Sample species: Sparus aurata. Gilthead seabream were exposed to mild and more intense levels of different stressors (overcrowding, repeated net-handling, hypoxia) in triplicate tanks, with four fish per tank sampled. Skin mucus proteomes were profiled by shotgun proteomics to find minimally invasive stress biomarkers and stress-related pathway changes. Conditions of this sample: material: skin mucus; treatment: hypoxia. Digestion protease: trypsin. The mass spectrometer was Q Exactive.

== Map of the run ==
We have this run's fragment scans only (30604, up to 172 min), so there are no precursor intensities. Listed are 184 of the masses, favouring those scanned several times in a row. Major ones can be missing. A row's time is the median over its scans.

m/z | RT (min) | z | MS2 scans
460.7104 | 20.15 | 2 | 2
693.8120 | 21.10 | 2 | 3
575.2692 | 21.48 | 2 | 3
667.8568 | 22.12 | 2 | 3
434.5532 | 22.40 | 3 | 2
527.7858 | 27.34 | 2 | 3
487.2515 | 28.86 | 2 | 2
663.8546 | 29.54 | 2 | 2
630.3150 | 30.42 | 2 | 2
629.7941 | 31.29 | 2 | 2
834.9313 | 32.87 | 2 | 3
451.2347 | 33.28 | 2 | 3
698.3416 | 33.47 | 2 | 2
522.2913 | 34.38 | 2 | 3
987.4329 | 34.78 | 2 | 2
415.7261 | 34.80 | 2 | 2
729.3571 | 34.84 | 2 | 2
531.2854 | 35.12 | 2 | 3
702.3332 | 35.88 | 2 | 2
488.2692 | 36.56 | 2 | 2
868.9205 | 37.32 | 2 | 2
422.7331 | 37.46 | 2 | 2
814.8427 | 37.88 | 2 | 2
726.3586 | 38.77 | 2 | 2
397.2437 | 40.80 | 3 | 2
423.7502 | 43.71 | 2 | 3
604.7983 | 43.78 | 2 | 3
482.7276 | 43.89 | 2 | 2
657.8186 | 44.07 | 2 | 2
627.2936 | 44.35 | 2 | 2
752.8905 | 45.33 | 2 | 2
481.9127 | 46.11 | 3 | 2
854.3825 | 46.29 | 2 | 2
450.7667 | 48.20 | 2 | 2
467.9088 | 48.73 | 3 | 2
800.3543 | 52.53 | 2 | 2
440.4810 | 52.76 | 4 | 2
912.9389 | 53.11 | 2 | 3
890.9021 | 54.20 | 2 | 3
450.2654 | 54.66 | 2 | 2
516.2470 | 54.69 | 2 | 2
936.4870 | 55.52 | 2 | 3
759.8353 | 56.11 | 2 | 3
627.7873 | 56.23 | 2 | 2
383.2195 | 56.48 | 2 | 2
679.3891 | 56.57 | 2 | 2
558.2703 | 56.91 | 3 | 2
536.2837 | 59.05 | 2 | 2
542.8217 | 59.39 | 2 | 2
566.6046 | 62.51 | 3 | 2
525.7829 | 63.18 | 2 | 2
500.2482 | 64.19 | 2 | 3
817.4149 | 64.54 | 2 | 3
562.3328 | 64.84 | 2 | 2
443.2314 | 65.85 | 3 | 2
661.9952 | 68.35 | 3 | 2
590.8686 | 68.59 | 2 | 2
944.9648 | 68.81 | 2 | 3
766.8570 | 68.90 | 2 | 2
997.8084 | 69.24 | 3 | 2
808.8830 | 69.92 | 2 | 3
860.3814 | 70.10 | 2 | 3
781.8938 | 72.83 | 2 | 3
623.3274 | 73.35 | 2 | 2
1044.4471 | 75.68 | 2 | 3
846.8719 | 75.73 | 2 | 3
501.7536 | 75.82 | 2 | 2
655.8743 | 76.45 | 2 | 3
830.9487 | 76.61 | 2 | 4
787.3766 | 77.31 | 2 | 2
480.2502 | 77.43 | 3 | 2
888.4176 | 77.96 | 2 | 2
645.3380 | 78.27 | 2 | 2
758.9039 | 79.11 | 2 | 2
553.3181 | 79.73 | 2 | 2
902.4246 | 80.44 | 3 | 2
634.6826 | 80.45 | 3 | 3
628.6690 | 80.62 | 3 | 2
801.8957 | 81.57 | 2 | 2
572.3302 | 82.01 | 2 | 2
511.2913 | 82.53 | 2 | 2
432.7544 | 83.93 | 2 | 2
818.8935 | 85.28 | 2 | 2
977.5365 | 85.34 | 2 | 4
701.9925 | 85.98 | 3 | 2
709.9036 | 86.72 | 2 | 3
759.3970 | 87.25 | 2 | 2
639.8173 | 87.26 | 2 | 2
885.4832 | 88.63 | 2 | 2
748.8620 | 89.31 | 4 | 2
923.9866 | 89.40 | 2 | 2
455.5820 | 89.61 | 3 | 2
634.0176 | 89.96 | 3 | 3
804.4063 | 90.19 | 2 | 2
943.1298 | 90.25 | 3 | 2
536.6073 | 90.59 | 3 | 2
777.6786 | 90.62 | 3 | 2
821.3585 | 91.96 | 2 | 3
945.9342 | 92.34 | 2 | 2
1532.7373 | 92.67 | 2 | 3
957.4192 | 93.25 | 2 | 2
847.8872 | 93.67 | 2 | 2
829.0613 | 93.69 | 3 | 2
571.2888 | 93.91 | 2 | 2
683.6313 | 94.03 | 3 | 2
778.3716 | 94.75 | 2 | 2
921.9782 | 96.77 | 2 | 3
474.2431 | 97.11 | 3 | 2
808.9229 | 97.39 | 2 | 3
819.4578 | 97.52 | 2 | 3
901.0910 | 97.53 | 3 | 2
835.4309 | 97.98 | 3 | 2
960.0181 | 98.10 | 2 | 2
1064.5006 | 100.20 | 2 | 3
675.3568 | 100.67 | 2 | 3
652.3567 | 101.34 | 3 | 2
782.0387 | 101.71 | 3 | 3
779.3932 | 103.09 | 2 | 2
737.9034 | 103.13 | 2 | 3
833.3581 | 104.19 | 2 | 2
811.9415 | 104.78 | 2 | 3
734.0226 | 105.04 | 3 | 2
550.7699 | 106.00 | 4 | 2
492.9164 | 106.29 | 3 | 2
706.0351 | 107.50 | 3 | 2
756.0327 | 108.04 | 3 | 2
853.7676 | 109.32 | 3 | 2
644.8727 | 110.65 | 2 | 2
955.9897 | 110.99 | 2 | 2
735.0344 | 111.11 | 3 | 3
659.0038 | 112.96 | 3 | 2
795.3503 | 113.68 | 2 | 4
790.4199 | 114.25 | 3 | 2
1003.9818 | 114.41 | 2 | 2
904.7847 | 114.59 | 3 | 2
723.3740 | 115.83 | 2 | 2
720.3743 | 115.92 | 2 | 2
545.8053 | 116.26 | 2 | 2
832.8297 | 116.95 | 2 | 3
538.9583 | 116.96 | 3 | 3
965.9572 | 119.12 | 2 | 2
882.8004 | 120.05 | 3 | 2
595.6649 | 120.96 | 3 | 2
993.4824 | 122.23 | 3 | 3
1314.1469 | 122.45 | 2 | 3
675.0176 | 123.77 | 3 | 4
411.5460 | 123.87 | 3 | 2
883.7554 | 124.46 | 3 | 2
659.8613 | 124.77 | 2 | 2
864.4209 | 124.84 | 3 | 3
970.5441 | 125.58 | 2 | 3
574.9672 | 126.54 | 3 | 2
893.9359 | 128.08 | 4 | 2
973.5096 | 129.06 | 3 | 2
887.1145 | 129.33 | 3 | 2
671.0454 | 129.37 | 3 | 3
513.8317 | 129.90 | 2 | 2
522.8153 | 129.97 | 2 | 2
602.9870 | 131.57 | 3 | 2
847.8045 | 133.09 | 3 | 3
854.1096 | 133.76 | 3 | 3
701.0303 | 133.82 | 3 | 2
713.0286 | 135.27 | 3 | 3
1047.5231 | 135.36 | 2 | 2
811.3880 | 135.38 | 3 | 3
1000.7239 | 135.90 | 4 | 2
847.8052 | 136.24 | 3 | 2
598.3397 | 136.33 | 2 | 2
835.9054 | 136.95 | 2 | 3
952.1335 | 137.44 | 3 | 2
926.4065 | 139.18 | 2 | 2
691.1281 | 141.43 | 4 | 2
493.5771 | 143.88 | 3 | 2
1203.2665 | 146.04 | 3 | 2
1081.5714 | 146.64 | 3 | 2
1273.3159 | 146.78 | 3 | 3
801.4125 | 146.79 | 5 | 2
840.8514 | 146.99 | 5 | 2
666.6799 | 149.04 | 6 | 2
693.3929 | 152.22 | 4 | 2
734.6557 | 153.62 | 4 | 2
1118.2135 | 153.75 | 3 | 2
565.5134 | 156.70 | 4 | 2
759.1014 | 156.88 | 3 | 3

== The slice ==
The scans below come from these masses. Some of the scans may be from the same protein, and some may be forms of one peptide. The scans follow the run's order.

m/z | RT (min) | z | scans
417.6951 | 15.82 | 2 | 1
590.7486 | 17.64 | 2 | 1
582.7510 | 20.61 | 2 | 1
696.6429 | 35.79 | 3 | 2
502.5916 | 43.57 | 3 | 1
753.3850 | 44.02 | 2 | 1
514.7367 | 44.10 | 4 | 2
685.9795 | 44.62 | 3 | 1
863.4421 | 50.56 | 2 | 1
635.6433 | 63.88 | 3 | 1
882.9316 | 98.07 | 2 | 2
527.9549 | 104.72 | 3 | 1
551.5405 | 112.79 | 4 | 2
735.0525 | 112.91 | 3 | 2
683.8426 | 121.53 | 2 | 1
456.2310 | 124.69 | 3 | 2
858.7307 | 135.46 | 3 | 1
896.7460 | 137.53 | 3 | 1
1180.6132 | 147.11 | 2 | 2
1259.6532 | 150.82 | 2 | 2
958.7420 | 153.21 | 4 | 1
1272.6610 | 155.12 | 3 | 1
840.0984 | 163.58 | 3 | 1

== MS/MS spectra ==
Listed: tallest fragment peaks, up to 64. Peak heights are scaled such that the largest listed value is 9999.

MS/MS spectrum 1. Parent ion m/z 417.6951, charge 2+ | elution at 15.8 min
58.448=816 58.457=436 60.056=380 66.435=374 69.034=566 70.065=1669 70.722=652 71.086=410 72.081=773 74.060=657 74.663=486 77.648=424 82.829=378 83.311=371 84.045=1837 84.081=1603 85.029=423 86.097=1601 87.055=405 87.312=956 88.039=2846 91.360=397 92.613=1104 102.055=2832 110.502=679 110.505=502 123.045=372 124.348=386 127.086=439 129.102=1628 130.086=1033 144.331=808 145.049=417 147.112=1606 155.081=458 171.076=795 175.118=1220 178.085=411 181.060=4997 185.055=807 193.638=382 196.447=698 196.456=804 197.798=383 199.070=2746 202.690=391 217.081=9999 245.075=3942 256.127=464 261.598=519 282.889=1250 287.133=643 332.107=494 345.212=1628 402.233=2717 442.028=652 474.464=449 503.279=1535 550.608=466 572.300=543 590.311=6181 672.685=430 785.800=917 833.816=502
Annotation: 147.112 y1 +K, 345.212 y3 +PT, 402.233 y4 +G, 503.279 y5 +T, 590.311 y6 +S, 245.075 b2 +DE, 332.107 b3 +S, 129.102 y1-H2O, 130.086 y1-NH3, 572.300 y6-H2O, 88.039 a1, 217.081 a2, 127.086 int(GP-CO), 155.081 int(GP), 256.127 int(TGP), 70.065 immonium P, 74.060 immonium T, 84.045 immonium E-H2O, 84.081 immonium K-NH3, 102.055 immonium E
Call: DESTGPTK
Confidence: secure
Protein: Scinderin like a (scinla, A0A671V110)

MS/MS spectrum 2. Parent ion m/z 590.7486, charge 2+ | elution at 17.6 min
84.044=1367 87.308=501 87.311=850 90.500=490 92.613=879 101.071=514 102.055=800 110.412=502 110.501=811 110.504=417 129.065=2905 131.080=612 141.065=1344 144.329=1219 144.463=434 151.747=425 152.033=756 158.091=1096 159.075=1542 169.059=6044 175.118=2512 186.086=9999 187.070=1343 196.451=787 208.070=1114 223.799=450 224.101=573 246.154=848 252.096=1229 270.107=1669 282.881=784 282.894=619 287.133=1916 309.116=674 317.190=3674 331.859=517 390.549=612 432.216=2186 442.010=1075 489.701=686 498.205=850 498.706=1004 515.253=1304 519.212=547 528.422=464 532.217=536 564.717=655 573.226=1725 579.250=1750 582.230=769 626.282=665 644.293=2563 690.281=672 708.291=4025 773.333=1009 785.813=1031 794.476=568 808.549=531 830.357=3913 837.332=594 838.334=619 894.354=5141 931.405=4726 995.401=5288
Annotation: 175.118 y1 +R, 246.154 y2 +A, 317.190 y3 +A, 432.216 y4 +D, 579.250 y5 +M(+15.99), 708.291 y6 +E, 837.332 y7 +E, 894.354 y8 +G, 995.401 y9 +T, 498.205 y9++, 186.086 b2 +GQ, 287.133 b3 +T, 515.253 y5-CH4SO, 644.293 y6-CH4SO, 690.281 y6-H2O, 773.333 y7-CH4SO, 830.357 y8-CH4SO, 931.405 y9-CH4SO, 169.059 b2-NH3, 270.107 b3-NH3, 158.091 a2, 582.230 parent-NH3++, 131.080 int(TG-CO), 141.065 int(TG-H2O), 159.075 int(TG), 187.070 int(GE), 84.044 immonium E-H2O, 101.071 immonium Q, 102.055 immonium E, 498.706 y9++ M+1, 838.334 y7 M+1
Call: GQTGEEM(+15.99)DAAR
Confidence: secure
Protein: Scinderin like a (scinla, A0A671V110)

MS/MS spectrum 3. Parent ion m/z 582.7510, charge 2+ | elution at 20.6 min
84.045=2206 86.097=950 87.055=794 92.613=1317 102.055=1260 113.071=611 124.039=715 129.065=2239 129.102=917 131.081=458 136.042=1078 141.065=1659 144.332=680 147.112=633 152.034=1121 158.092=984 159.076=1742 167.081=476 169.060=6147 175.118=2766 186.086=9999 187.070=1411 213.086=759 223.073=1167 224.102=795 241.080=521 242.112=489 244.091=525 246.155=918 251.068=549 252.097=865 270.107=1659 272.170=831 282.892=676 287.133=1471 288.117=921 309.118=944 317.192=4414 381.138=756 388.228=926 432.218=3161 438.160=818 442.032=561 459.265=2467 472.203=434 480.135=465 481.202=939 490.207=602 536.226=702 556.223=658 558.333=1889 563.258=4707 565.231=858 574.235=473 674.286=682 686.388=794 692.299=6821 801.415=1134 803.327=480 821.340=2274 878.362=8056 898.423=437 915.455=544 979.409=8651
Against scan 2, the neutral mass is about 16.00 Da lighter. Recurring here: scan 2's b2, b3, y1, y2, y3 and y4. Moved by the same mass: scan 2's y5 to 563.258, y6 to 692.299, y7 to 821.340, y8 to 878.362, y9 to 979.409.
Annotation: 175.118 y1 +R, 246.155 y2 +A, 317.192 y3 +A, 432.218 y4 +D, 563.258 y5 +M, 692.299 y6 +E, 821.340 y7 +E, 878.362 y8 +G, 979.409 y9 +T, 490.207 y9++, 186.086 b2 +GQ, 287.133 b3 +T, 674.286 y6-H2O, 803.327 y7-H2O, 481.202 y9-H2O++, 169.060 b2-NH3, 270.107 b3-NH3, 158.092 a2, 574.235 parent-NH3++, 131.081 int(TG-CO), 141.065 int(TG-H2O), 159.076 int(TG), 187.070 int(GE), 288.117 int(TGE), 84.045 immonium E-H2O, 102.055 immonium E
Call: GQTGEEMDAAR
Confidence: secure
Protein: Scinderin like a (scinla, A0A671V110)

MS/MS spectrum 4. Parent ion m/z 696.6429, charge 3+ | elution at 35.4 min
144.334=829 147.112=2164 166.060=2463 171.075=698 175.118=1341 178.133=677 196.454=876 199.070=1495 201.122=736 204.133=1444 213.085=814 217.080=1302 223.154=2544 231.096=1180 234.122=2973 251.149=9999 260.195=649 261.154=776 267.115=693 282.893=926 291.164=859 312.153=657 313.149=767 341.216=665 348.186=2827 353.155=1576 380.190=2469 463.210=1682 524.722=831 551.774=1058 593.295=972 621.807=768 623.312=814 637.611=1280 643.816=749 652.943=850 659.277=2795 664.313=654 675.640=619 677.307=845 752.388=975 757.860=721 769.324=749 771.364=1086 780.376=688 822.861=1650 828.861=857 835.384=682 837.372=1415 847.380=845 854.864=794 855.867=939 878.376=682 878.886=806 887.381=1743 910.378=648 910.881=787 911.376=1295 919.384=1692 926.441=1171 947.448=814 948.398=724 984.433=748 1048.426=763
Annotation: 147.112 y1 +K, 204.133 y2 +G, 291.164 y3 +S, 348.186 y4 +G, 463.210 y5 +D, 677.307 y7 +VD, 911.376 y9 +SM(+15.99), 1048.426 y10 +H, 524.722 y10++, 854.864 y17++, 919.384 y18++ +E, 251.149 b2 +LH, 380.190 b3 +E, 623.312 b6 +TAA, 847.380 y9-CH4SO, 984.433 y10-CH4SO, 822.861 y17-CH4SO++, 887.381 y18-CH4SO++, 910.378 y18-H2O++, 223.154 a2, 353.155 int(QHS), 910.881 y18-H2O++ M+1
Call: LHETAAM(+15.99)AAQHSM(+15.99)VDDGSGK
Confidence: secure
Protein: Scinderin like a (scinla, A0A671V110)

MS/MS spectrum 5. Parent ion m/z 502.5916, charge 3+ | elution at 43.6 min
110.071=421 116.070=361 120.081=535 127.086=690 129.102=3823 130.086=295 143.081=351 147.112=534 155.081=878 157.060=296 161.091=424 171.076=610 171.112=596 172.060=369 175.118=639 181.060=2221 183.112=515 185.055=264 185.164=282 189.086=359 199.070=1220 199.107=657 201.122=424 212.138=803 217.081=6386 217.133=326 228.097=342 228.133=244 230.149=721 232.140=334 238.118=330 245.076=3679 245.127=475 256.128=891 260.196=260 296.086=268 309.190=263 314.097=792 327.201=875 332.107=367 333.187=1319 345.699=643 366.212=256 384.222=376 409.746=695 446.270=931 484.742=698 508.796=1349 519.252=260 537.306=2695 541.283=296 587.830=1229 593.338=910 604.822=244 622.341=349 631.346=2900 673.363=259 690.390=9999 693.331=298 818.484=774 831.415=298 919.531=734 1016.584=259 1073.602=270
Against scan 1, this peptide measures about 671.38 Da heavier. The peaks in common include that scan's b2 and b3. Shifted by that mass: scan 1's y1 to 818.484 (y7 here), y3 to 1016.584 (y9 here), y4 to 1073.602 (y10 here).
Annotation: 175.118 y1 +R, 232.140 y2 +G, 333.187 y3 +T, 446.270 y4 +I, 593.338 y5 +F, 690.390 y6 +P, 345.699 y6++, 818.484 y7 +K, 409.746 y7++, 919.531 y8 +T, 1016.584 y9 +P, 508.796 y9++, 1073.602 y10 +G, 537.306 y10++, 587.830 y11++ +T, 631.346 y12++ +S, 245.076 b2 +DE, 332.107 b3 +S, 673.363 y6-NH3, 622.341 y12-H2O++, 314.097 b3-H2O, 217.081 a2, 127.086 int(GP-CO), 155.081 int(GP), 161.091 int(ST-CO), 171.076 int(ST-H2O), 171.112 int(PT-CO), 189.086 int(ST), 199.107 int(PT), 212.138 int(TK-H2O), 217.133 int(PF-CO), 230.149 int(TK), 238.118 int(TGP-H2O), 245.127 int(PF), 256.128 int(TGP), 309.190 int(PTK-H2O), 327.201 int(PTK), 384.222 int(GPTK), 120.081 immonium F
Call: DESTGPTKPFITGR
Confidence: secure
Protein: Scinderin like a (scinla, A0A671V110)

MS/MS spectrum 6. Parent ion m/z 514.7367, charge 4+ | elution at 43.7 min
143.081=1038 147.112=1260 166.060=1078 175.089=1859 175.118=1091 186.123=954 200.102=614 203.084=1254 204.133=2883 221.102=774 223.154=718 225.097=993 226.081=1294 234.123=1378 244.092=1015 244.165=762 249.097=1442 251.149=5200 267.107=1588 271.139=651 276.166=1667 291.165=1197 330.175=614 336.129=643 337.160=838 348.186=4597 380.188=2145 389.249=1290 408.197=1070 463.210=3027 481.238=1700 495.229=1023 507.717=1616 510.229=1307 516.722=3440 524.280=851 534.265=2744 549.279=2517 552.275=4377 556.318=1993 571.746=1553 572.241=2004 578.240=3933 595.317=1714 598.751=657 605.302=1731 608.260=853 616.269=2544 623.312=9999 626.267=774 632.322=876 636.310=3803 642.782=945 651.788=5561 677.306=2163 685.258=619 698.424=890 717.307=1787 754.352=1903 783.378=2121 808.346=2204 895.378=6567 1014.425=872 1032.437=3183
Against scan 4, this peptide measures about 31.99 Da lighter. Recurring here: that scan's b3, b6, y1, y2, y3, y4, y5 and y7.
Annotation: 147.112 y1 +K, 204.133 y2 +G, 291.165 y3 +S, 348.186 y4 +G, 463.210 y5 +D, 578.240 y6 +D, 677.306 y7 +V, 808.346 y8 +M, 895.378 y9 +S, 1032.437 y10 +H, 516.722 y10++, 616.269 y12++ +AQ, 651.788 y13++ +A, 717.307 y14++ +M, 251.149 b2 +LH, 380.188 b3 +E, 481.238 b4 +T, 552.275 b5 +A, 623.312 b6 +A, 754.352 b7 +M, 186.123 y2-H2O, 330.175 y4-H2O, 1014.425 y10-H2O, 507.717 y10-H2O++, 571.746 y11-H2O++, 572.241 y11-NH3++, 642.782 y13-H2O++, 534.265 b5-H2O, 605.302 b6-H2O, 223.154 a2, 524.280 a5, 595.317 a6, 510.229 parent-H2O++++, 143.081 int(AA), 175.089 int(AM-CO), 200.102 int(AQ), 203.084 int(AM), 225.097 int(HS), 249.097 int(HE-H2O), 267.107 int(HE), 271.139 int(AAQ), 337.160 int(AQH), 408.197 int(AAQH)
Call: LHETAAMAAQHSMVDDGSGK
Confidence: secure
Protein: Scinderin like a (scinla, A0A671V110)

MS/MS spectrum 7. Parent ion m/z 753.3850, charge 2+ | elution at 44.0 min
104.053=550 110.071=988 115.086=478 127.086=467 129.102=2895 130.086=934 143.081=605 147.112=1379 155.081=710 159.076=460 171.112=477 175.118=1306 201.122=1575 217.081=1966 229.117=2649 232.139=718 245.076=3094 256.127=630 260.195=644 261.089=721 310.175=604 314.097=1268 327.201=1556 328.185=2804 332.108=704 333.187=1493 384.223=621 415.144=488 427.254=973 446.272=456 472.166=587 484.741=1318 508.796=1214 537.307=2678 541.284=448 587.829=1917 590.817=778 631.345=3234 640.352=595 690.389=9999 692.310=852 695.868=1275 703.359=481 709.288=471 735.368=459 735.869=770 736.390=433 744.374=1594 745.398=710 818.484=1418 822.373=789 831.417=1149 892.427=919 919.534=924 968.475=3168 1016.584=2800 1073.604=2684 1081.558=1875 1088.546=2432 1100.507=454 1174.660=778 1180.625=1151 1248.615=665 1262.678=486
Same neutral mass as scan 5, at another charge and at about the same time. Shared peaks include scan 5's y7, y8, y9, y9++, y10, y10++, y11++ and y12++.
Annotation: 175.118 y1 +R, 232.139 y2 +G, 333.187 y3 +T, 446.272 y4 +I, 690.389 y6 +PF, 818.484 y7 +K, 919.534 y8 +T, 1016.584 y9 +P, 508.796 y9++, 1073.604 y10 +G, 537.307 y10++, 1174.660 y11 +T, 587.829 y11++, 631.345 y12++ +S, 695.868 y13++ +E, 245.076 b2 +DE, 332.108 b3 +S, 314.097 b3-H2O, 415.144 b4-H2O, 472.166 b5-H2O, 217.081 a2, 744.374 parent-H2O++, 127.086 int(GP-CO), 155.081 int(GP), 159.076 int(TG), 256.127 int(TGP), 327.201 int(PTK), 384.223 int(GPTK)
Call: DESTGPTKPFITGR
Confidence: secure
Protein: Scinderin like a (scinla, A0A671V110)

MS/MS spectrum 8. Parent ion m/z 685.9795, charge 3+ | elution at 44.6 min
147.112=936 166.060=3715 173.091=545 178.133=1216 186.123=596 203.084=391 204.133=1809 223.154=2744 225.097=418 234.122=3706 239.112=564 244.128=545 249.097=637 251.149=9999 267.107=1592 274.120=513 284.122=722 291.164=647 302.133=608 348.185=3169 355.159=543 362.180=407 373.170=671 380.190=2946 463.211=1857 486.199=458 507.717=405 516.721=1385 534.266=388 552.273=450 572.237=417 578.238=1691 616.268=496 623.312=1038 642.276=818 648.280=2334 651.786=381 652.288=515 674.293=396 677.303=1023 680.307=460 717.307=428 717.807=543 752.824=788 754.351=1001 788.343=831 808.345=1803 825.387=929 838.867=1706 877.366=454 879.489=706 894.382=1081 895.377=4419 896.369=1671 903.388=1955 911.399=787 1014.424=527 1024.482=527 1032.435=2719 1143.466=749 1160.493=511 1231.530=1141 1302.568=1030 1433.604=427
Same neutral mass as scan 6, at another charge. Recurring here: that scan's y7, y8, y9, y10, y10++, y12++, y13++ and y14++.
Annotation: 147.112 y1 +K, 204.133 y2 +G, 291.164 y3 +S, 348.185 y4 +G, 463.211 y5 +D, 578.238 y6 +D, 677.303 y7 +V, 808.345 y8 +M, 895.377 y9 +S, 1032.435 y10 +H, 516.721 y10++, 1160.493 y11 +Q, 1231.530 y12 +A, 616.268 y12++, 1302.568 y13 +A, 651.786 y13++, 1433.604 y14 +M, 717.307 y14++, 752.824 y15++ +A, 788.343 y16++ +A, 838.867 y17++ +T, 903.388 y18++ +E, 648.280 y19+++ +H, 251.149 b2 +LH, 380.190 b3 +E, 552.273 b5 +TA, 623.312 b6 +A, 754.351 b7 +M, 825.387 b8 +A, 1024.482 b10 +AQ, 186.123 y2-H2O, 877.366 y9-H2O, 1014.424 y10-H2O, 507.717 y10-H2O++, 1143.466 y11-NH3, 572.237 y11-NH3++, 894.382 y18-H2O++, 362.180 b3-H2O, 534.266 b5-H2O, 223.154 a2, 173.091 int(TA), 203.084 int(AM), 225.097 int(HS), 239.112 int(HE-CO), 244.128 int(TAA), 249.097 int(HE-H2O), 267.107 int(HE), 274.120 int(AAM), 284.122 int(ETA-H2O), 302.133 int(ETA), 373.170 int(ETAA), 652.288 y13++ M+1, 717.807 y14++ M+1
Call: LHETAAMAAQHSMVDDGSGK
Confidence: secure
Protein: Scinderin like a (scinla, A0A671V110)

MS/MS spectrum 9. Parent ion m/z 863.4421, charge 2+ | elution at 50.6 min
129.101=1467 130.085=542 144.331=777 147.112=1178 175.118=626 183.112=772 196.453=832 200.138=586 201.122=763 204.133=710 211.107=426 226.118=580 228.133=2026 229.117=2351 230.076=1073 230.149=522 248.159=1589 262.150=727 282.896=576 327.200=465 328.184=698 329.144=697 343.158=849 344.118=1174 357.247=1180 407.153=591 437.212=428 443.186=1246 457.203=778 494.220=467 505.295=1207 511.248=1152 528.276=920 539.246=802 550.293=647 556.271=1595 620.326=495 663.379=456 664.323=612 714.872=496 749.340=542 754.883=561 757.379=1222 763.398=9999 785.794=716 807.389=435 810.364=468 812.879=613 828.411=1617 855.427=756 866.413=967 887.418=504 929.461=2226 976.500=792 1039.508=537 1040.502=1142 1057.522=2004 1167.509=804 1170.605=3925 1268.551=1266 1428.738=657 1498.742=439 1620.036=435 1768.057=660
Annotation: 147.112 y1 +K, 248.159 y2 +T, 505.295 y5 +TGV, 620.326 y6 +D, 757.379 y7 +H, 828.411 y8 +A, 929.461 y9 +T, 1057.522 y10 +Q, 1170.605 y11 +L, 1498.742 y14 +DNV, 228.133 b2 +IN, 343.158 b3 +D, 457.203 b4 +N, 556.271 b5 +V, 129.101 y1-H2O, 130.085 y1-NH3, 230.149 y2-H2O, 1039.508 y10-H2O, 1040.502 y10-NH3, 211.107 b2-NH3, 539.246 b5-NH3, 200.138 a2, 528.276 a5, 327.200 int(NVL), 329.144 int(DNV), 344.118 int(NDN), 443.186 int(NDNV)
Call: INDNVLQTAHDTGVTK
Confidence: secure
Protein: a variant or close relative of GDP-L-fucose synthase (GFUS, A0A671UWY8)

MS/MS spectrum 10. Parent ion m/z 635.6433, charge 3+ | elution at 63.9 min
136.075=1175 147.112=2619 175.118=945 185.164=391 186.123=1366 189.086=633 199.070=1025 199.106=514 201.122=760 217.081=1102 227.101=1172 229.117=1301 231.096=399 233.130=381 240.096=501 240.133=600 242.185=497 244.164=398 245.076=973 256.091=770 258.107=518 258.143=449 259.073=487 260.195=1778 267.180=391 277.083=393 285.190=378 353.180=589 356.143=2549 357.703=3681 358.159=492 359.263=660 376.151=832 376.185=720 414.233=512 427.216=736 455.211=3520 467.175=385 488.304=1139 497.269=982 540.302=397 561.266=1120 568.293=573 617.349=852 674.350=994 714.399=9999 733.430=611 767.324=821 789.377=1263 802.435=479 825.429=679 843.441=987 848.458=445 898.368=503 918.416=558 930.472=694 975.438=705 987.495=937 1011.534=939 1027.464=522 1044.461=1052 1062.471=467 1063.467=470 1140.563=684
Annotation: 147.112 y1 +K, 260.195 y2 +I, 359.263 y3 +V, 488.304 y4 +E, 617.349 y5 +E, 714.399 y6 +P, 357.703 y6++, 843.441 y7 +E, 930.472 y8 +S, 987.495 y9 +G, 186.123 b2 +GK, 285.190 b3 +V, 414.233 b4 +E, 561.266 b5 +M(+15.99), 674.350 b6 +I, 789.377 b7 +D, 918.416 b8 +E, 975.438 b9 +G, 1062.471 b10 +S, 242.185 y2-H2O, 825.429 y7-H2O, 267.180 b3-H2O, 199.106 b4-NH3++, 497.269 b5-CH4SO, 1044.461 b10-H2O, 189.086 int(SE-CO), 199.070 int(SE-H2O), 201.122 int(VE-CO), 217.081 int(SE), 227.101 int(EP), 229.117 int(VE), 245.076 int(DE), 259.073 int(EM(+15.99)-H2O), 277.083 int(EM(+15.99)), 356.143 int(EPE), 358.159 int(IDE), 376.151 int(VEM(+15.99)), 455.211 int(PEEV), 568.293 int(PEEVI), 1063.467 b10 M+1
Call: GKVEM(+15.99)IDEGSEPEEVIK
Confidence: secure
Protein: Scinderin like a (scinla, A0A671V110)

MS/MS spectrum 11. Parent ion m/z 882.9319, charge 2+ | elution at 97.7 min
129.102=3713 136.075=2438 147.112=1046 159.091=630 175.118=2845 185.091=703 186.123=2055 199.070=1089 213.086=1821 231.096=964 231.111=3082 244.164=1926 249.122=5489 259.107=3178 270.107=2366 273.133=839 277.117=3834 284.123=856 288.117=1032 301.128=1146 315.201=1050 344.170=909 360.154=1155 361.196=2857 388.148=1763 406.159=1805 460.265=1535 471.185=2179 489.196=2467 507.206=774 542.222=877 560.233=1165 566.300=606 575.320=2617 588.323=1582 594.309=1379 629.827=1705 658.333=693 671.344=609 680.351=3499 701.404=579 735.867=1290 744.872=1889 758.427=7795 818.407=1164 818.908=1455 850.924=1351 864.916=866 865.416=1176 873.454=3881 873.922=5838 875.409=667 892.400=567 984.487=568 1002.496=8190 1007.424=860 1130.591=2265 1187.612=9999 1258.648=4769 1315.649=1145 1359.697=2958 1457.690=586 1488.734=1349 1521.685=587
Annotation: 175.118 y1 +R, 361.196 y2 +W, 460.265 y3 +V, 588.323 y4 +Q, 701.404 y5 +L, 758.427 y6 +G, 873.454 y7 +D, 1002.496 y8 +E, 1130.591 y9 +K, 1187.612 y10 +G, 594.309 y10++, 1258.648 y11 +A, 629.827 y11++, 1359.697 y12 +T, 680.351 y12++, 1488.734 y13 +E, 744.872 y13++, 818.407 y14++ +F, 277.117 b2 +EF, 406.159 b3 +E, 507.206 b4 +T, 892.400 b8, 1007.424 b9 +D, 344.170 y2-NH3, 984.487 y8-H2O, 671.344 y12-H2O++, 735.867 y13-H2O++, 259.107 b2-H2O, 388.148 b3-H2O, 489.196 b4-H2O, 560.233 b5-H2O, 249.122 a2, 873.922 parent-H2O++, 186.123 int(GK), 213.086 int(ET-H2O), 231.096 int(ET), 159.091 immonium W, 818.908 y14++ M+1
Call: EFETAGKEDGLQVWR
Confidence: secure
Protein: Scinderin like a (scinla, A0A671V110)

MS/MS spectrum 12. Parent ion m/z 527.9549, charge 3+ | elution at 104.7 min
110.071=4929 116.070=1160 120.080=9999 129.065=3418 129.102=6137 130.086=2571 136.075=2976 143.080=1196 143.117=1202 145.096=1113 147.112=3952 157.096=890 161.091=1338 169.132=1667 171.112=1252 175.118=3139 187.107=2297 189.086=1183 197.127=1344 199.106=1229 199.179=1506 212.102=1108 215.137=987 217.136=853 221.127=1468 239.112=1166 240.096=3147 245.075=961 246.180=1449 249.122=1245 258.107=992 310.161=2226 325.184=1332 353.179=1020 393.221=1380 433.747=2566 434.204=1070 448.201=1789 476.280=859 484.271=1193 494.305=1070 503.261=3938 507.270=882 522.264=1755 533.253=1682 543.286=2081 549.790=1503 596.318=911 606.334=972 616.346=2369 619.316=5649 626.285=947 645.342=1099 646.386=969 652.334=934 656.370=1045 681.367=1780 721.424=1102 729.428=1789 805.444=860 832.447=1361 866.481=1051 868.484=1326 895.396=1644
Annotation: 147.112 y1 +K, 246.180 y2 +V, 503.261 y4 +PC(+57.02), 616.346 y5 +L, 729.428 y6 +I, 866.481 y7 +H, 433.747 y7++, 549.790 y9++ +MT, 606.334 y10++ +I, 258.107 b2 +EQ, 484.271 b4 +II, 129.102 y1-H2O, 130.086 y1-NH3, 240.096 b2-H2O, 353.179 b3-H2O, 110.071 immonium H
Call: EQIIMTHILPC(+57.02)VK
Confidence: secure
Protein: Protein phosphatase 2, regulatory subunit A, beta b (PPP2R1B, A0A671WJ40)

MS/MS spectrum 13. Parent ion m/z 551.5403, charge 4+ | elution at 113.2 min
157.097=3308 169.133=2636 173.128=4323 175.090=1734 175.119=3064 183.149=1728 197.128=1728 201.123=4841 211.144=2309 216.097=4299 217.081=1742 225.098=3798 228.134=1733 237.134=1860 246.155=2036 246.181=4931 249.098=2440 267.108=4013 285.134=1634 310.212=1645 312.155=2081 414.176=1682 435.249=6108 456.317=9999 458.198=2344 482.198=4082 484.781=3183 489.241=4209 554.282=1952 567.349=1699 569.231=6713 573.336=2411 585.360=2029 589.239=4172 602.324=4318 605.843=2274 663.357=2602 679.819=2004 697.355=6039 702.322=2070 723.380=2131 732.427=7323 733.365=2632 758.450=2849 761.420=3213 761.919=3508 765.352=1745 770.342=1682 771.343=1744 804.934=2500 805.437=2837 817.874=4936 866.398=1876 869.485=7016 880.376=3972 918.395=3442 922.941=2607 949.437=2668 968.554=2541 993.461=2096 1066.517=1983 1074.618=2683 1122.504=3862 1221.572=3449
Annotation: 246.181 y2 +VK, 456.317 y4 +PL, 585.360 y5 +E, 732.427 y6 +F, 869.485 y7 +H, 435.249 y7++, 968.554 y8 +V, 484.781 y8++, 605.843 y10++ +LE, 663.357 y11++ +D, 761.420 y13++ +PV, 804.934 y14++ +S, 697.355 y18+++, 201.123 b2 +IS, 993.461 b9, 922.941 b16++, 567.349 y5-H2O, 312.155 b3-NH3, 173.128 a2, 310.212 int(PLV), 414.176 int(HFE), 482.198 int(SQEH), 554.282 int(PVDLE), 761.919 y13++ M+1, 805.437 y14++ M+1
Call: ISQEHSPVDLEVHFEPLVK
Confidence: secure
Protein: Protein phosphatase 2, regulatory subunit A, beta b (PPP2R1B, A0A671WJ40)

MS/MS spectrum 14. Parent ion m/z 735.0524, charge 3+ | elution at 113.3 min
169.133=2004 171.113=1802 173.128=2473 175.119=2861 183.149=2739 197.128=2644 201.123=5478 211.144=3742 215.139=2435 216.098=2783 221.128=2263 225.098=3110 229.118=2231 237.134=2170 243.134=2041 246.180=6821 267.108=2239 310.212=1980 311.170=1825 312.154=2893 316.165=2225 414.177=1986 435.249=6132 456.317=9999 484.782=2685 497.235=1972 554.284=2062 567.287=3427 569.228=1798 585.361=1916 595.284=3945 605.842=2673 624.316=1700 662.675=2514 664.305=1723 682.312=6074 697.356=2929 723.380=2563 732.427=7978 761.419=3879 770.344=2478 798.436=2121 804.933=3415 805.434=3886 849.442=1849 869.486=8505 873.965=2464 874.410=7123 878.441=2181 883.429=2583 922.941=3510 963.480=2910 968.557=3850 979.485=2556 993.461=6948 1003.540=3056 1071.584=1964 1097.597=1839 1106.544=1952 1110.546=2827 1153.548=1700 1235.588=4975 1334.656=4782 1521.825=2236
The same neutral mass as scan 13, in a different charge state and at about the same time. Shared peaks include that scan's y7, y7++, y8, y8++, y10++, y13++, y14++ and y18+++.
Annotation: 246.180 y2 +VK, 456.317 y4 +PL, 585.361 y5 +E, 732.427 y6 +F, 869.486 y7 +H, 435.249 y7++, 968.557 y8 +V, 484.782 y8++, 1097.597 y9 +E, 605.842 y10++ +L, 1521.825 y13 +PVD, 761.419 y13++, 804.933 y14++ +S, 697.356 y18+++, 201.123 b2 +IS, 595.284 b5 +QEH, 682.312 b6 +S, 878.441 b8 +PV, 993.461 b9 +D, 497.235 b9++, 1106.544 b10 +L, 1235.588 b11 +E, 1334.656 b12 +V, 874.410 b15++ +HFE, 922.941 b16++ +P, 979.485 b17++ +L, 311.170 b3-H2O, 312.154 b3-NH3, 664.305 b6-H2O, 173.128 a2, 567.287 a5, 169.133 int(PV-CO), 183.149 int(PL-CO), 197.128 int(PV), 211.144 int(PL), 215.139 int(LE-CO), 216.098 int(SQ), 225.098 int(HS), 229.118 int(DL), 237.134 int(VH), 243.134 int(LE), 267.108 int(EH), 310.212 int(PLV), 414.177 int(HFE), 554.284 int(PVDLE), 805.434 y14++ M+1
Call: ISQEHSPVDLEVHFEPLVK
Confidence: secure
Protein: Protein phosphatase 2, regulatory subunit A, beta b (PPP2R1B, A0A671WJ40)

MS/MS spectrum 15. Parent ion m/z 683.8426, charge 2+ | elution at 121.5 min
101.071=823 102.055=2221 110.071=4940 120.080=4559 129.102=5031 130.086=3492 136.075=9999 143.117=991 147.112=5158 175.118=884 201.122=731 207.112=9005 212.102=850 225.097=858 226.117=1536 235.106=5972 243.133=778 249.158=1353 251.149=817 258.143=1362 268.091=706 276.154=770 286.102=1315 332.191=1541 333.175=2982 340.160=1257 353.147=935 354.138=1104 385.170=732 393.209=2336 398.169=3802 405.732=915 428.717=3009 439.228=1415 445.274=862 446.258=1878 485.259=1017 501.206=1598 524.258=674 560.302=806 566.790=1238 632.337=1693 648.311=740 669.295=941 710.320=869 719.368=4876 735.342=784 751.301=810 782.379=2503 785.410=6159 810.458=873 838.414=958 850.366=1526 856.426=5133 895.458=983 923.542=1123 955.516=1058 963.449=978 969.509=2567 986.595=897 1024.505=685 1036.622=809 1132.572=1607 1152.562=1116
Annotation: 147.112 y1 +K, 276.154 y2 +E, 333.175 y3 +G, 446.258 y4 +L, 632.337 y5 +W, 719.368 y6 +S, 856.426 y7 +H, 428.717 y7++, 969.509 y8 +L, 485.259 y8++, 1132.572 y9 +Y, 566.790 y9++, 235.106 b2 +SF, 398.169 b3 +Y, 648.311 b5 +LH, 735.342 b6 +S, 129.102 y1-H2O, 130.086 y1-NH3, 258.143 y2-H2O, 838.414 y7-H2O, 207.112 a2, 225.097 int(HS), 251.149 int(LH), 524.258 int(LHSW), 102.055 immonium E, 110.071 immonium H, 120.080 immonium F, 136.075 immonium Y
Call: SFYLHSWLGEK
Confidence: secure
Protein: Scinderin like a (scinla, A0A671V110)

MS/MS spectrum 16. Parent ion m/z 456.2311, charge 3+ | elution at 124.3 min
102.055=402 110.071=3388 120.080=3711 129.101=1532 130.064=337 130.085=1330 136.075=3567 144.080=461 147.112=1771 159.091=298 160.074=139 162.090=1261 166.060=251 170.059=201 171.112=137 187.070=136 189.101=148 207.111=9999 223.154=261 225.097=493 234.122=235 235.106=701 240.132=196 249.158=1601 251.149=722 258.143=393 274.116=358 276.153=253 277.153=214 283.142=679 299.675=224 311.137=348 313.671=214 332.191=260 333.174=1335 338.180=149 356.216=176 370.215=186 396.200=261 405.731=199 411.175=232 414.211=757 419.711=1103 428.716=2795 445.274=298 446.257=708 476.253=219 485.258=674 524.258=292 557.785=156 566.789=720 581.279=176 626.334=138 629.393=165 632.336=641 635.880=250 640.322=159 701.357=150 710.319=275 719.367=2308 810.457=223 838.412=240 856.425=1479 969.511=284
Same neutral mass as scan 15, at another charge, but 3 min later. Shared peaks include that scan's y4, y5, y6, y7, y7++, y8, y8++ and y9++.
Annotation: 147.112 y1 +K, 276.153 y2 +E, 333.174 y3 +G, 446.257 y4 +L, 632.336 y5 +W, 719.367 y6 +S, 856.425 y7 +H, 428.716 y7++, 969.511 y8 +L, 485.258 y8++, 566.789 y9++ +Y, 640.322 y10++ +F, 235.106 b2 +SF, 129.101 y1-H2O, 130.085 y1-NH3, 258.143 y2-H2O, 701.357 y6-H2O, 838.412 y7-H2O, 419.711 y7-H2O++, 476.253 y8-H2O++, 557.785 y9-H2O++, 207.111 a2, 171.112 int(LG), 187.070 int(GE), 223.154 int(LH-CO), 225.097 int(HS), 249.158 int(YL-CO), 251.149 int(LH), 274.116 int(SW), 277.153 int(YL), 283.142 int(FY-CO), 311.137 int(FY), 338.180 int(LHS), 411.175 int(HSW), 414.211 int(YLH), 524.258 int(LHSW), 102.055 immonium E, 110.071 immonium H, 120.080 immonium F, 136.075 immonium Y, 159.091 immonium W
Call: SFYLHSWLGEK
Confidence: secure
Protein: Scinderin like a (scinla, A0A671V110)

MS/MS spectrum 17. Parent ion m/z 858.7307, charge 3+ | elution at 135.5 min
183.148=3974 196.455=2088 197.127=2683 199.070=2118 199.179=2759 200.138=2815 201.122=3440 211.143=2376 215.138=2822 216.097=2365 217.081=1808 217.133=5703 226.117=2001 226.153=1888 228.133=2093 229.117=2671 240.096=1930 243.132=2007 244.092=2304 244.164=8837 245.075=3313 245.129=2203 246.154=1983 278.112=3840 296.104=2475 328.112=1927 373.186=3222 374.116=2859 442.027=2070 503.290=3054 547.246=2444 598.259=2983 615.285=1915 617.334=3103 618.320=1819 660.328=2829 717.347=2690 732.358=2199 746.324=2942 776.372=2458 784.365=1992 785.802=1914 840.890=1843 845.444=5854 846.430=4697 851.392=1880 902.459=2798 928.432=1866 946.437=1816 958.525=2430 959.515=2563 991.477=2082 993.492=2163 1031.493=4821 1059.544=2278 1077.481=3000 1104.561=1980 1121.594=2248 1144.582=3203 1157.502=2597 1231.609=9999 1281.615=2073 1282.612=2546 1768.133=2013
Annotation: 503.290 y5, 617.334 y6 +N, 732.358 y7 +D, 845.444 y8 +L, 958.525 y9 +I, 1121.594 y10 +Y, 1281.615 y11 +C(+57.02), 245.129 b2 +PF, 373.186 b3 +Q, 615.285 b5 +QN, 746.324 b6 +M, 946.437 b8 +LS, 1077.481 b9 +M, 1104.561 y10-NH3, 598.259 b5-NH3, 928.432 b8-H2O, 217.133 a2, 1282.612 y11 M+1
Call: PFQQNMLSMSEC(+57.02)YILDNGGNKK
Confidence: secure
Protein: Scinderin like a (scinla, A0A671V110)

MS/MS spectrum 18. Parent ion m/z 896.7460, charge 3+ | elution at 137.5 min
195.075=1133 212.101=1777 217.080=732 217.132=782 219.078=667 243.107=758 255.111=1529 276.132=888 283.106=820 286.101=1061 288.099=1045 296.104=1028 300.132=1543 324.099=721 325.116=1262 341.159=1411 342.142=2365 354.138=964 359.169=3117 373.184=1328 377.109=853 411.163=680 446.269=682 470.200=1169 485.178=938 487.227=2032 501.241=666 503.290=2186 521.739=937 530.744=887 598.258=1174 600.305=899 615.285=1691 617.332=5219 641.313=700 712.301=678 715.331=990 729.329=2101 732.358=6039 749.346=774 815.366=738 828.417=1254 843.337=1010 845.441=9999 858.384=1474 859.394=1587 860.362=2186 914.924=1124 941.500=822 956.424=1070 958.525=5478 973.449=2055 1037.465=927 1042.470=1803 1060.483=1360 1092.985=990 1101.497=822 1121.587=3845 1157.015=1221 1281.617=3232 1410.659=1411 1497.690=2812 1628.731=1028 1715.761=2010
Against scan 17, this peptide measures about 114.05 Da heavier. Shared peaks include scan 17's y5, y6, y7, y8, y9, y10 and y11. Moved by the same mass: scan 17's b2 to 359.169 (b3 here), b3 to 487.227 (b4 here), b5 to 729.329 (b6 here), b6 to 860.362 (b7 here), b8 to 1060.483 (b9 here).
Annotation: 446.269 y4, 503.290 y5 +G, 617.332 y6 +N, 732.358 y7 +D, 845.441 y8 +L, 958.525 y9 +I, 1121.587 y10 +Y, 1281.617 y11 +C(+57.02), 641.313 y11++, 1410.659 y12 +E, 1497.690 y13 +S, 749.346 y13++, 1628.731 y14 +M, 1715.761 y15 +S, 858.384 y15++, 914.924 y16++ +L, 1037.465 y18++ +NM, 1101.497 y19++ +Q, 212.101 b2 +NP, 359.169 b3 +F, 487.227 b4 +Q, 615.285 b5 +Q, 729.329 b6 +N, 860.362 b7 +M, 973.449 b8 +L, 1060.483 b9 +S, 600.305 y6-NH3, 715.331 y7-NH3, 828.417 y8-NH3, 941.500 y9-NH3, 1092.985 y19-NH3++, 1157.015 y20-NH3++, 195.075 b2-NH3, 341.159 b3-H2O, 342.142 b3-NH3, 470.200 b4-NH3, 598.258 b5-NH3, 712.301 b6-NH3, 843.337 b7-NH3, 956.424 b8-NH3, 1042.470 b9-H2O, 217.080 int(SE), 219.078 int(SM), 243.107 int(QN), 276.132 int(FQ), 296.104 int(C(+57.02)Y-CO), 324.099 int(C(+57.02)Y), 373.184 int(PFQ), 377.109 int(SEC(+57.02)), 501.241 int(PFQQ)
Call: NPFQQNMLSMSEC(+57.02)YILDNGGNKK
Confidence: secure
Protein: Scinderin like a (scinla, A0A671V110)

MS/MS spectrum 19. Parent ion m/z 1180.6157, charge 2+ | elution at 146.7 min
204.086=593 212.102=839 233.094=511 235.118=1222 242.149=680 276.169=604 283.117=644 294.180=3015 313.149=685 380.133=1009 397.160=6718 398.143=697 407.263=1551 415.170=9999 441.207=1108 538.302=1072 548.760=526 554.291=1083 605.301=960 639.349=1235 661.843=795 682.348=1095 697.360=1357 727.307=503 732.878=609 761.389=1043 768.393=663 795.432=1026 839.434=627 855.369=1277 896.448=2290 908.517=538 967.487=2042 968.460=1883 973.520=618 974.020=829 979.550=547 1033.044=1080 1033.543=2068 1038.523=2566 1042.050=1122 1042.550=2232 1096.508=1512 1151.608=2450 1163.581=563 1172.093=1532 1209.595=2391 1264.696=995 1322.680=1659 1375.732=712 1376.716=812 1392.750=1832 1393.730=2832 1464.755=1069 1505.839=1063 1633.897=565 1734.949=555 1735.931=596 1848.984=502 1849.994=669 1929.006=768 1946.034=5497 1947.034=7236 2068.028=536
Annotation: 294.180 y2 +FK, 407.263 y3 +L, 538.302 y4 +M, 639.349 y5 +T, 768.393 y6 +E, 839.434 y7 +A, 896.448 y8 +G, 967.487 y9 +A, 1038.523 y10 +A, 1151.608 y11 +L, 1264.696 y12 +I, 1392.750 y13 +Q, 1505.839 y14 +I, 1633.897 y15 +Q, 1734.949 y16 +T, 1848.984 y17 +N, 1946.034 y18 +P, 973.520 y18++, 1042.050 y19++ +H, 415.170 b3 +NYH, 727.307 b6 +PNT, 855.369 b7 +Q, 968.460 b8 +I, 1096.508 b9 +Q, 1209.595 b10 +I, 605.301 b10++, 1322.680 b11 +L, 661.843 b11++, 1393.730 b12 +A, 697.360 b12++, 1464.755 b13 +A, 732.878 b13++, 761.389 b14++ +G, 276.169 y2-H2O, 1929.006 y18-NH3, 1033.044 y19-H2O++, 1033.543 y19-NH3++, 397.160 b3-H2O, 398.143 b3-NH3, 1172.093 parent-NH3++, 212.102 int(PN), 233.094 int(TM), 235.118 int(HP), 242.149 int(QI), 313.149 int(PNT), 441.207 int(PNTQ), 554.291 int(PNTQI), 682.348 int(PNTQIQ), 974.020 y18++ M+1, 1042.550 y19++ M+1, 1849.994 y17 M+1, 1947.034 y18 M+1
Call: NYHPNTQIQILAAGAETMLFK
Confidence: probable
Protein: Scinderin like a (scinla, A0A671V110)

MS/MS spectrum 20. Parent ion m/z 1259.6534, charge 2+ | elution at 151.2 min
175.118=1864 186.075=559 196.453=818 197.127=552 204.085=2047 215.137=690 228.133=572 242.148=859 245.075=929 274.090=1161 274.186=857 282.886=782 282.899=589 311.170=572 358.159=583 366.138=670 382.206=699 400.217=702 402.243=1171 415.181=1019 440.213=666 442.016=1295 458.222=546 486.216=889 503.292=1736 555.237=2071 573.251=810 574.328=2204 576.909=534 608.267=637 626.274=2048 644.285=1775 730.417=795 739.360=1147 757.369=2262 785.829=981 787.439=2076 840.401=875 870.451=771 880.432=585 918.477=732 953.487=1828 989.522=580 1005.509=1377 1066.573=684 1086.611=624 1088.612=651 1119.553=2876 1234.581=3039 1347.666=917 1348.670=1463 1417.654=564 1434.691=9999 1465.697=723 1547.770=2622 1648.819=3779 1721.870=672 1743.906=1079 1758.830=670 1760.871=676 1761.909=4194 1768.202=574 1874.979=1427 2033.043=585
Annotation: 175.118 y1 +R, 274.186 y2 +V, 402.243 y3 +Q, 503.292 y4 +T, 574.328 y5 +A, 730.417 y7 +GV, 787.439 y8 +G, 918.477 y9 +M, 1005.509 y10 +S, 1119.553 y11 +N, 1234.581 y12 +D, 1347.666 y13 +L, 1434.691 y14 +S, 1547.770 y15 +I, 1648.819 y16 +T, 1761.909 y17 +L, 1874.979 y18 +I, 2033.043 y20 +SA, 245.075 b2 +DE, 358.159 b3 +L, 415.181 b4 +G, 486.216 b5 +A, 573.251 b6 +S, 644.285 b7 +A, 757.369 b8 +I, 870.451 b9 +L, 1417.654 y14-NH3, 1743.906 y17-H2O, 555.237 b6-H2O, 626.274 b7-H2O, 739.360 b8-H2O, 953.487 b10-H2O, 1066.573 b11-H2O, 458.222 a5, 197.127 int(LT-H2O), 215.137 int(LT), 228.133 int(QV), 242.148 int(LGA), 400.217 int(VATQ), 1348.670 y13 M+1
Call: DELGASAILTISLDNSMGGVATQVR
Confidence: probable
Protein: Scinderin like a (scinla, A0A671V110)

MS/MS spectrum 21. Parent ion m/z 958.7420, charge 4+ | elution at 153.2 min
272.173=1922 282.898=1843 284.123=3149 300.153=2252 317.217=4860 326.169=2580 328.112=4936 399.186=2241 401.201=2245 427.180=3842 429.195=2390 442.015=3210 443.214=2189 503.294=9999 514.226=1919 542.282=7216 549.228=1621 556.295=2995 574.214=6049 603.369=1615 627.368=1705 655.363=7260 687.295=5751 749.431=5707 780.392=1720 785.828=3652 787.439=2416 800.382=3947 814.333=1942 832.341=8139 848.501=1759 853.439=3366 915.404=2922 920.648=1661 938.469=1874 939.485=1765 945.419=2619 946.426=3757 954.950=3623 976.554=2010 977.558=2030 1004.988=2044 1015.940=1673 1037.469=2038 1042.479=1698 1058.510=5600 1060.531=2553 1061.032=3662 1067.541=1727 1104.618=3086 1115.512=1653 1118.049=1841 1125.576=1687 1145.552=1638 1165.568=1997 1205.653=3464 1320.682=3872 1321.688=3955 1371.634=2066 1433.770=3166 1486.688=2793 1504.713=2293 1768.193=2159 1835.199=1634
Annotation: 317.217 y3 +IGK, 503.294 y4 +W, 749.431 y6 +FV, 848.501 y7 +V, 976.554 y8 +Q, 1104.618 y10 +GA, 1205.653 y11 +T, 1320.682 y12 +D, 1433.770 y13 +L, 1060.531 y19++, 556.295 b5, 655.363 b6 +V, 938.469 b9 +PGE, 1486.688 b14, 1067.541 b10-H2O, 627.368 a6, 284.123 int(PGE), 326.169 int(EVP), 328.112 int(PDD), 427.180 int(PDDV), 429.195 int(AEEV), 443.214 int(IAEE), 574.214 int(PDDVM(+15.99)), 687.295 int(PDDVM(+15.99)I), 977.558 y8 M+1, 1061.032 y19++ M+1, 1321.688 y12 M+1
Call: LIAEEVPGEFTQGDLLPDDVM(+15.99)ILDTGAQVFVWIGK
Confidence: probable
Protein: Scinderin like a (scinla, A0A671V110)

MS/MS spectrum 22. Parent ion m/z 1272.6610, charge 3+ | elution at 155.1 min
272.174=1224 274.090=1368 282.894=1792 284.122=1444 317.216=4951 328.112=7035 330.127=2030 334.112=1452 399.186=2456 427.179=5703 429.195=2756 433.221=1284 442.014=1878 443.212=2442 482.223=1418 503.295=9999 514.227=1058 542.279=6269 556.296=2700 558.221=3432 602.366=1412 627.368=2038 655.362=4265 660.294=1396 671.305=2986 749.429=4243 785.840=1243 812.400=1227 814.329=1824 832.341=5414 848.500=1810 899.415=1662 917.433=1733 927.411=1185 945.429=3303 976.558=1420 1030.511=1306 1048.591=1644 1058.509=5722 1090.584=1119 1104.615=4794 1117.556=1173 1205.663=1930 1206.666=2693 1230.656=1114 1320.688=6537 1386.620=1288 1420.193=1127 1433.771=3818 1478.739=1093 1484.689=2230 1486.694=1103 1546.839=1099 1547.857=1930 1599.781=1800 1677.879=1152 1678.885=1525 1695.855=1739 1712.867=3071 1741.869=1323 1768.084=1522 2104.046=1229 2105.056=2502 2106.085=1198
Compared with scan 21, the neutral mass is about 15.98 Da lighter. Recurring here: scan 21's y4, y6, y7, y8, y10, y11, y12 and y13.
Annotation: 317.216 y3 +IGK, 503.295 y4 +W, 602.366 y5 +V, 749.429 y6 +F, 848.500 y7 +V, 976.558 y8 +Q, 1104.615 y10 +GA, 1205.663 y11 +T, 1320.688 y12 +D, 1433.771 y13 +L, 1546.839 y14 +I, 1677.879 y15 +M, 2104.046 y19, 556.296 b5, 655.362 b6 +V, 1486.694 b14, 1599.781 b15 +L, 1712.867 b16 +L, 1695.855 b16-NH3, 627.368 a6, 284.122 int(PGE), 328.112 int(PDD), 330.127 int(AEE), 427.179 int(PDDV), 429.195 int(AEEV), 433.221 int(FVW), 443.212 int(IAEE), 558.221 int(PDDVM), 660.294 int(PGEFTQ), 671.305 int(PDDVMI), 1206.666 y11 M+1, 1678.885 y15 M+1, 2105.056 y19 M+1
Call: LIAEEVPGEFTQGDLLPDDVMILDTGAQVFVWIGK
Confidence: probable
Protein: Scinderin like a (scinla, A0A671V110)

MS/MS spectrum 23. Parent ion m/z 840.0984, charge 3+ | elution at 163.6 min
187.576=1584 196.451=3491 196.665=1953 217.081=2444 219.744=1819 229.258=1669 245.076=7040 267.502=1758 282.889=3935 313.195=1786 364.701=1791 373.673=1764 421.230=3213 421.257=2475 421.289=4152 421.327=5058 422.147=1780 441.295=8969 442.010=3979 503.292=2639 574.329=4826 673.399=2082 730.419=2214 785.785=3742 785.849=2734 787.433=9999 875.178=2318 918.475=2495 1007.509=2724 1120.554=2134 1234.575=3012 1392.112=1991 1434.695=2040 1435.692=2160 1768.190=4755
Same neutral mass as scan 20, in a different charge state, but 12 min later. Shared peaks include scan 20's b2, y4, y5, y7, y8, y9, y12 and y14.
Annotation: 503.292 y4, 574.329 y5 +A, 673.399 y6 +V, 730.419 y7 +G, 787.433 y8 +G, 918.475 y9 +M, 1234.575 y12 +DNS, 1434.695 y14 +SL, 245.076 b2 +DE, 217.081 a2, 1435.692 y14 M+1
Call: DELGASAILTISLDNSMGGVATQVR
Confidence: probable
Protein: Scinderin like a (scinla, A0A671V110)

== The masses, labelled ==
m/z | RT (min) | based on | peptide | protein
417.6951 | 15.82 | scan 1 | DESTGPTK | scinla
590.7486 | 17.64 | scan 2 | GQTGEEM(+15.99)DAAR | scinla
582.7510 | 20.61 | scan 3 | GQTGEEMDAAR | scinla
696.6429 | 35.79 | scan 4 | LHETAAM(+15.99)AAQHSM(+15.99)VDDGSGK | scinla
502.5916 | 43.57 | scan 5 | DESTGPTKPFITGR | scinla
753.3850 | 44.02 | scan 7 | DESTGPTKPFITGR | scinla
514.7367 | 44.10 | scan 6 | LHETAAMAAQHSMVDDGSGK | scinla
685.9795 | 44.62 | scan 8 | LHETAAMAAQHSMVDDGSGK | scinla
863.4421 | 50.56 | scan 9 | INDNVLQTAHDTGVTK | a variant or close relative of GFUS
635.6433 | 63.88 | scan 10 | GKVEM(+15.99)IDEGSEPEEVIK | scinla
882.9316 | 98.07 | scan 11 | EFETAGKEDGLQVWR | scinla
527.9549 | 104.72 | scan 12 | EQIIMTHILPC(+57.02)VK | PPP2R1B
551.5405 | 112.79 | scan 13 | ISQEHSPVDLEVHFEPLVK | PPP2R1B
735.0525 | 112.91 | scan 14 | ISQEHSPVDLEVHFEPLVK | PPP2R1B
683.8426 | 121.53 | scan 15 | SFYLHSWLGEK | scinla
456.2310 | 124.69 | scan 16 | SFYLHSWLGEK | scinla
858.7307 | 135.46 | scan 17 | PFQQNMLSMSEC(+57.02)YILDNGGNKK | scinla
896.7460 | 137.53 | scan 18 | NPFQQNMLSMSEC(+57.02)YILDNGGNKK | scinla
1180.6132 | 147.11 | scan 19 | NYHPNTQIQILAAGAETMLFK | scinla
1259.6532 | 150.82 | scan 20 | DELGASAILTISLDNSMGGVATQVR | scinla
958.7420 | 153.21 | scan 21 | LIAEEVPGEFTQGDLLPDDVM(+15.99)ILDTGAQVFVWIGK | scinla
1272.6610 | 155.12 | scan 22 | LIAEEVPGEFTQGDLLPDDVMILDTGAQVFVWIGK | scinla
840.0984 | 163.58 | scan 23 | DELGASAILTISLDNSMGGVATQVR | scinla

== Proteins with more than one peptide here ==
- Scans 1, 2, 3, 4, 5, 6, 7, 8, 10, 11, 15, 16, 17, 18, 19, 20, 21, 22 and 23: 12 peptides of Scinderin like a (scinla, A0A671V110). These scans cover residues 6-20, 52-62, 199-215, 261-283, 312-332, 342-355, 369-388, 443-467, 551-561 and 620-654 of its 721 residues.
- Scans 12, 13 and 14: 2 peptides of Protein phosphatase 2, regulatory subunit A, beta b (PPP2R1B, A0A671WJ40). These scans cover residues 115-133 and 319-331 of its 589 residues.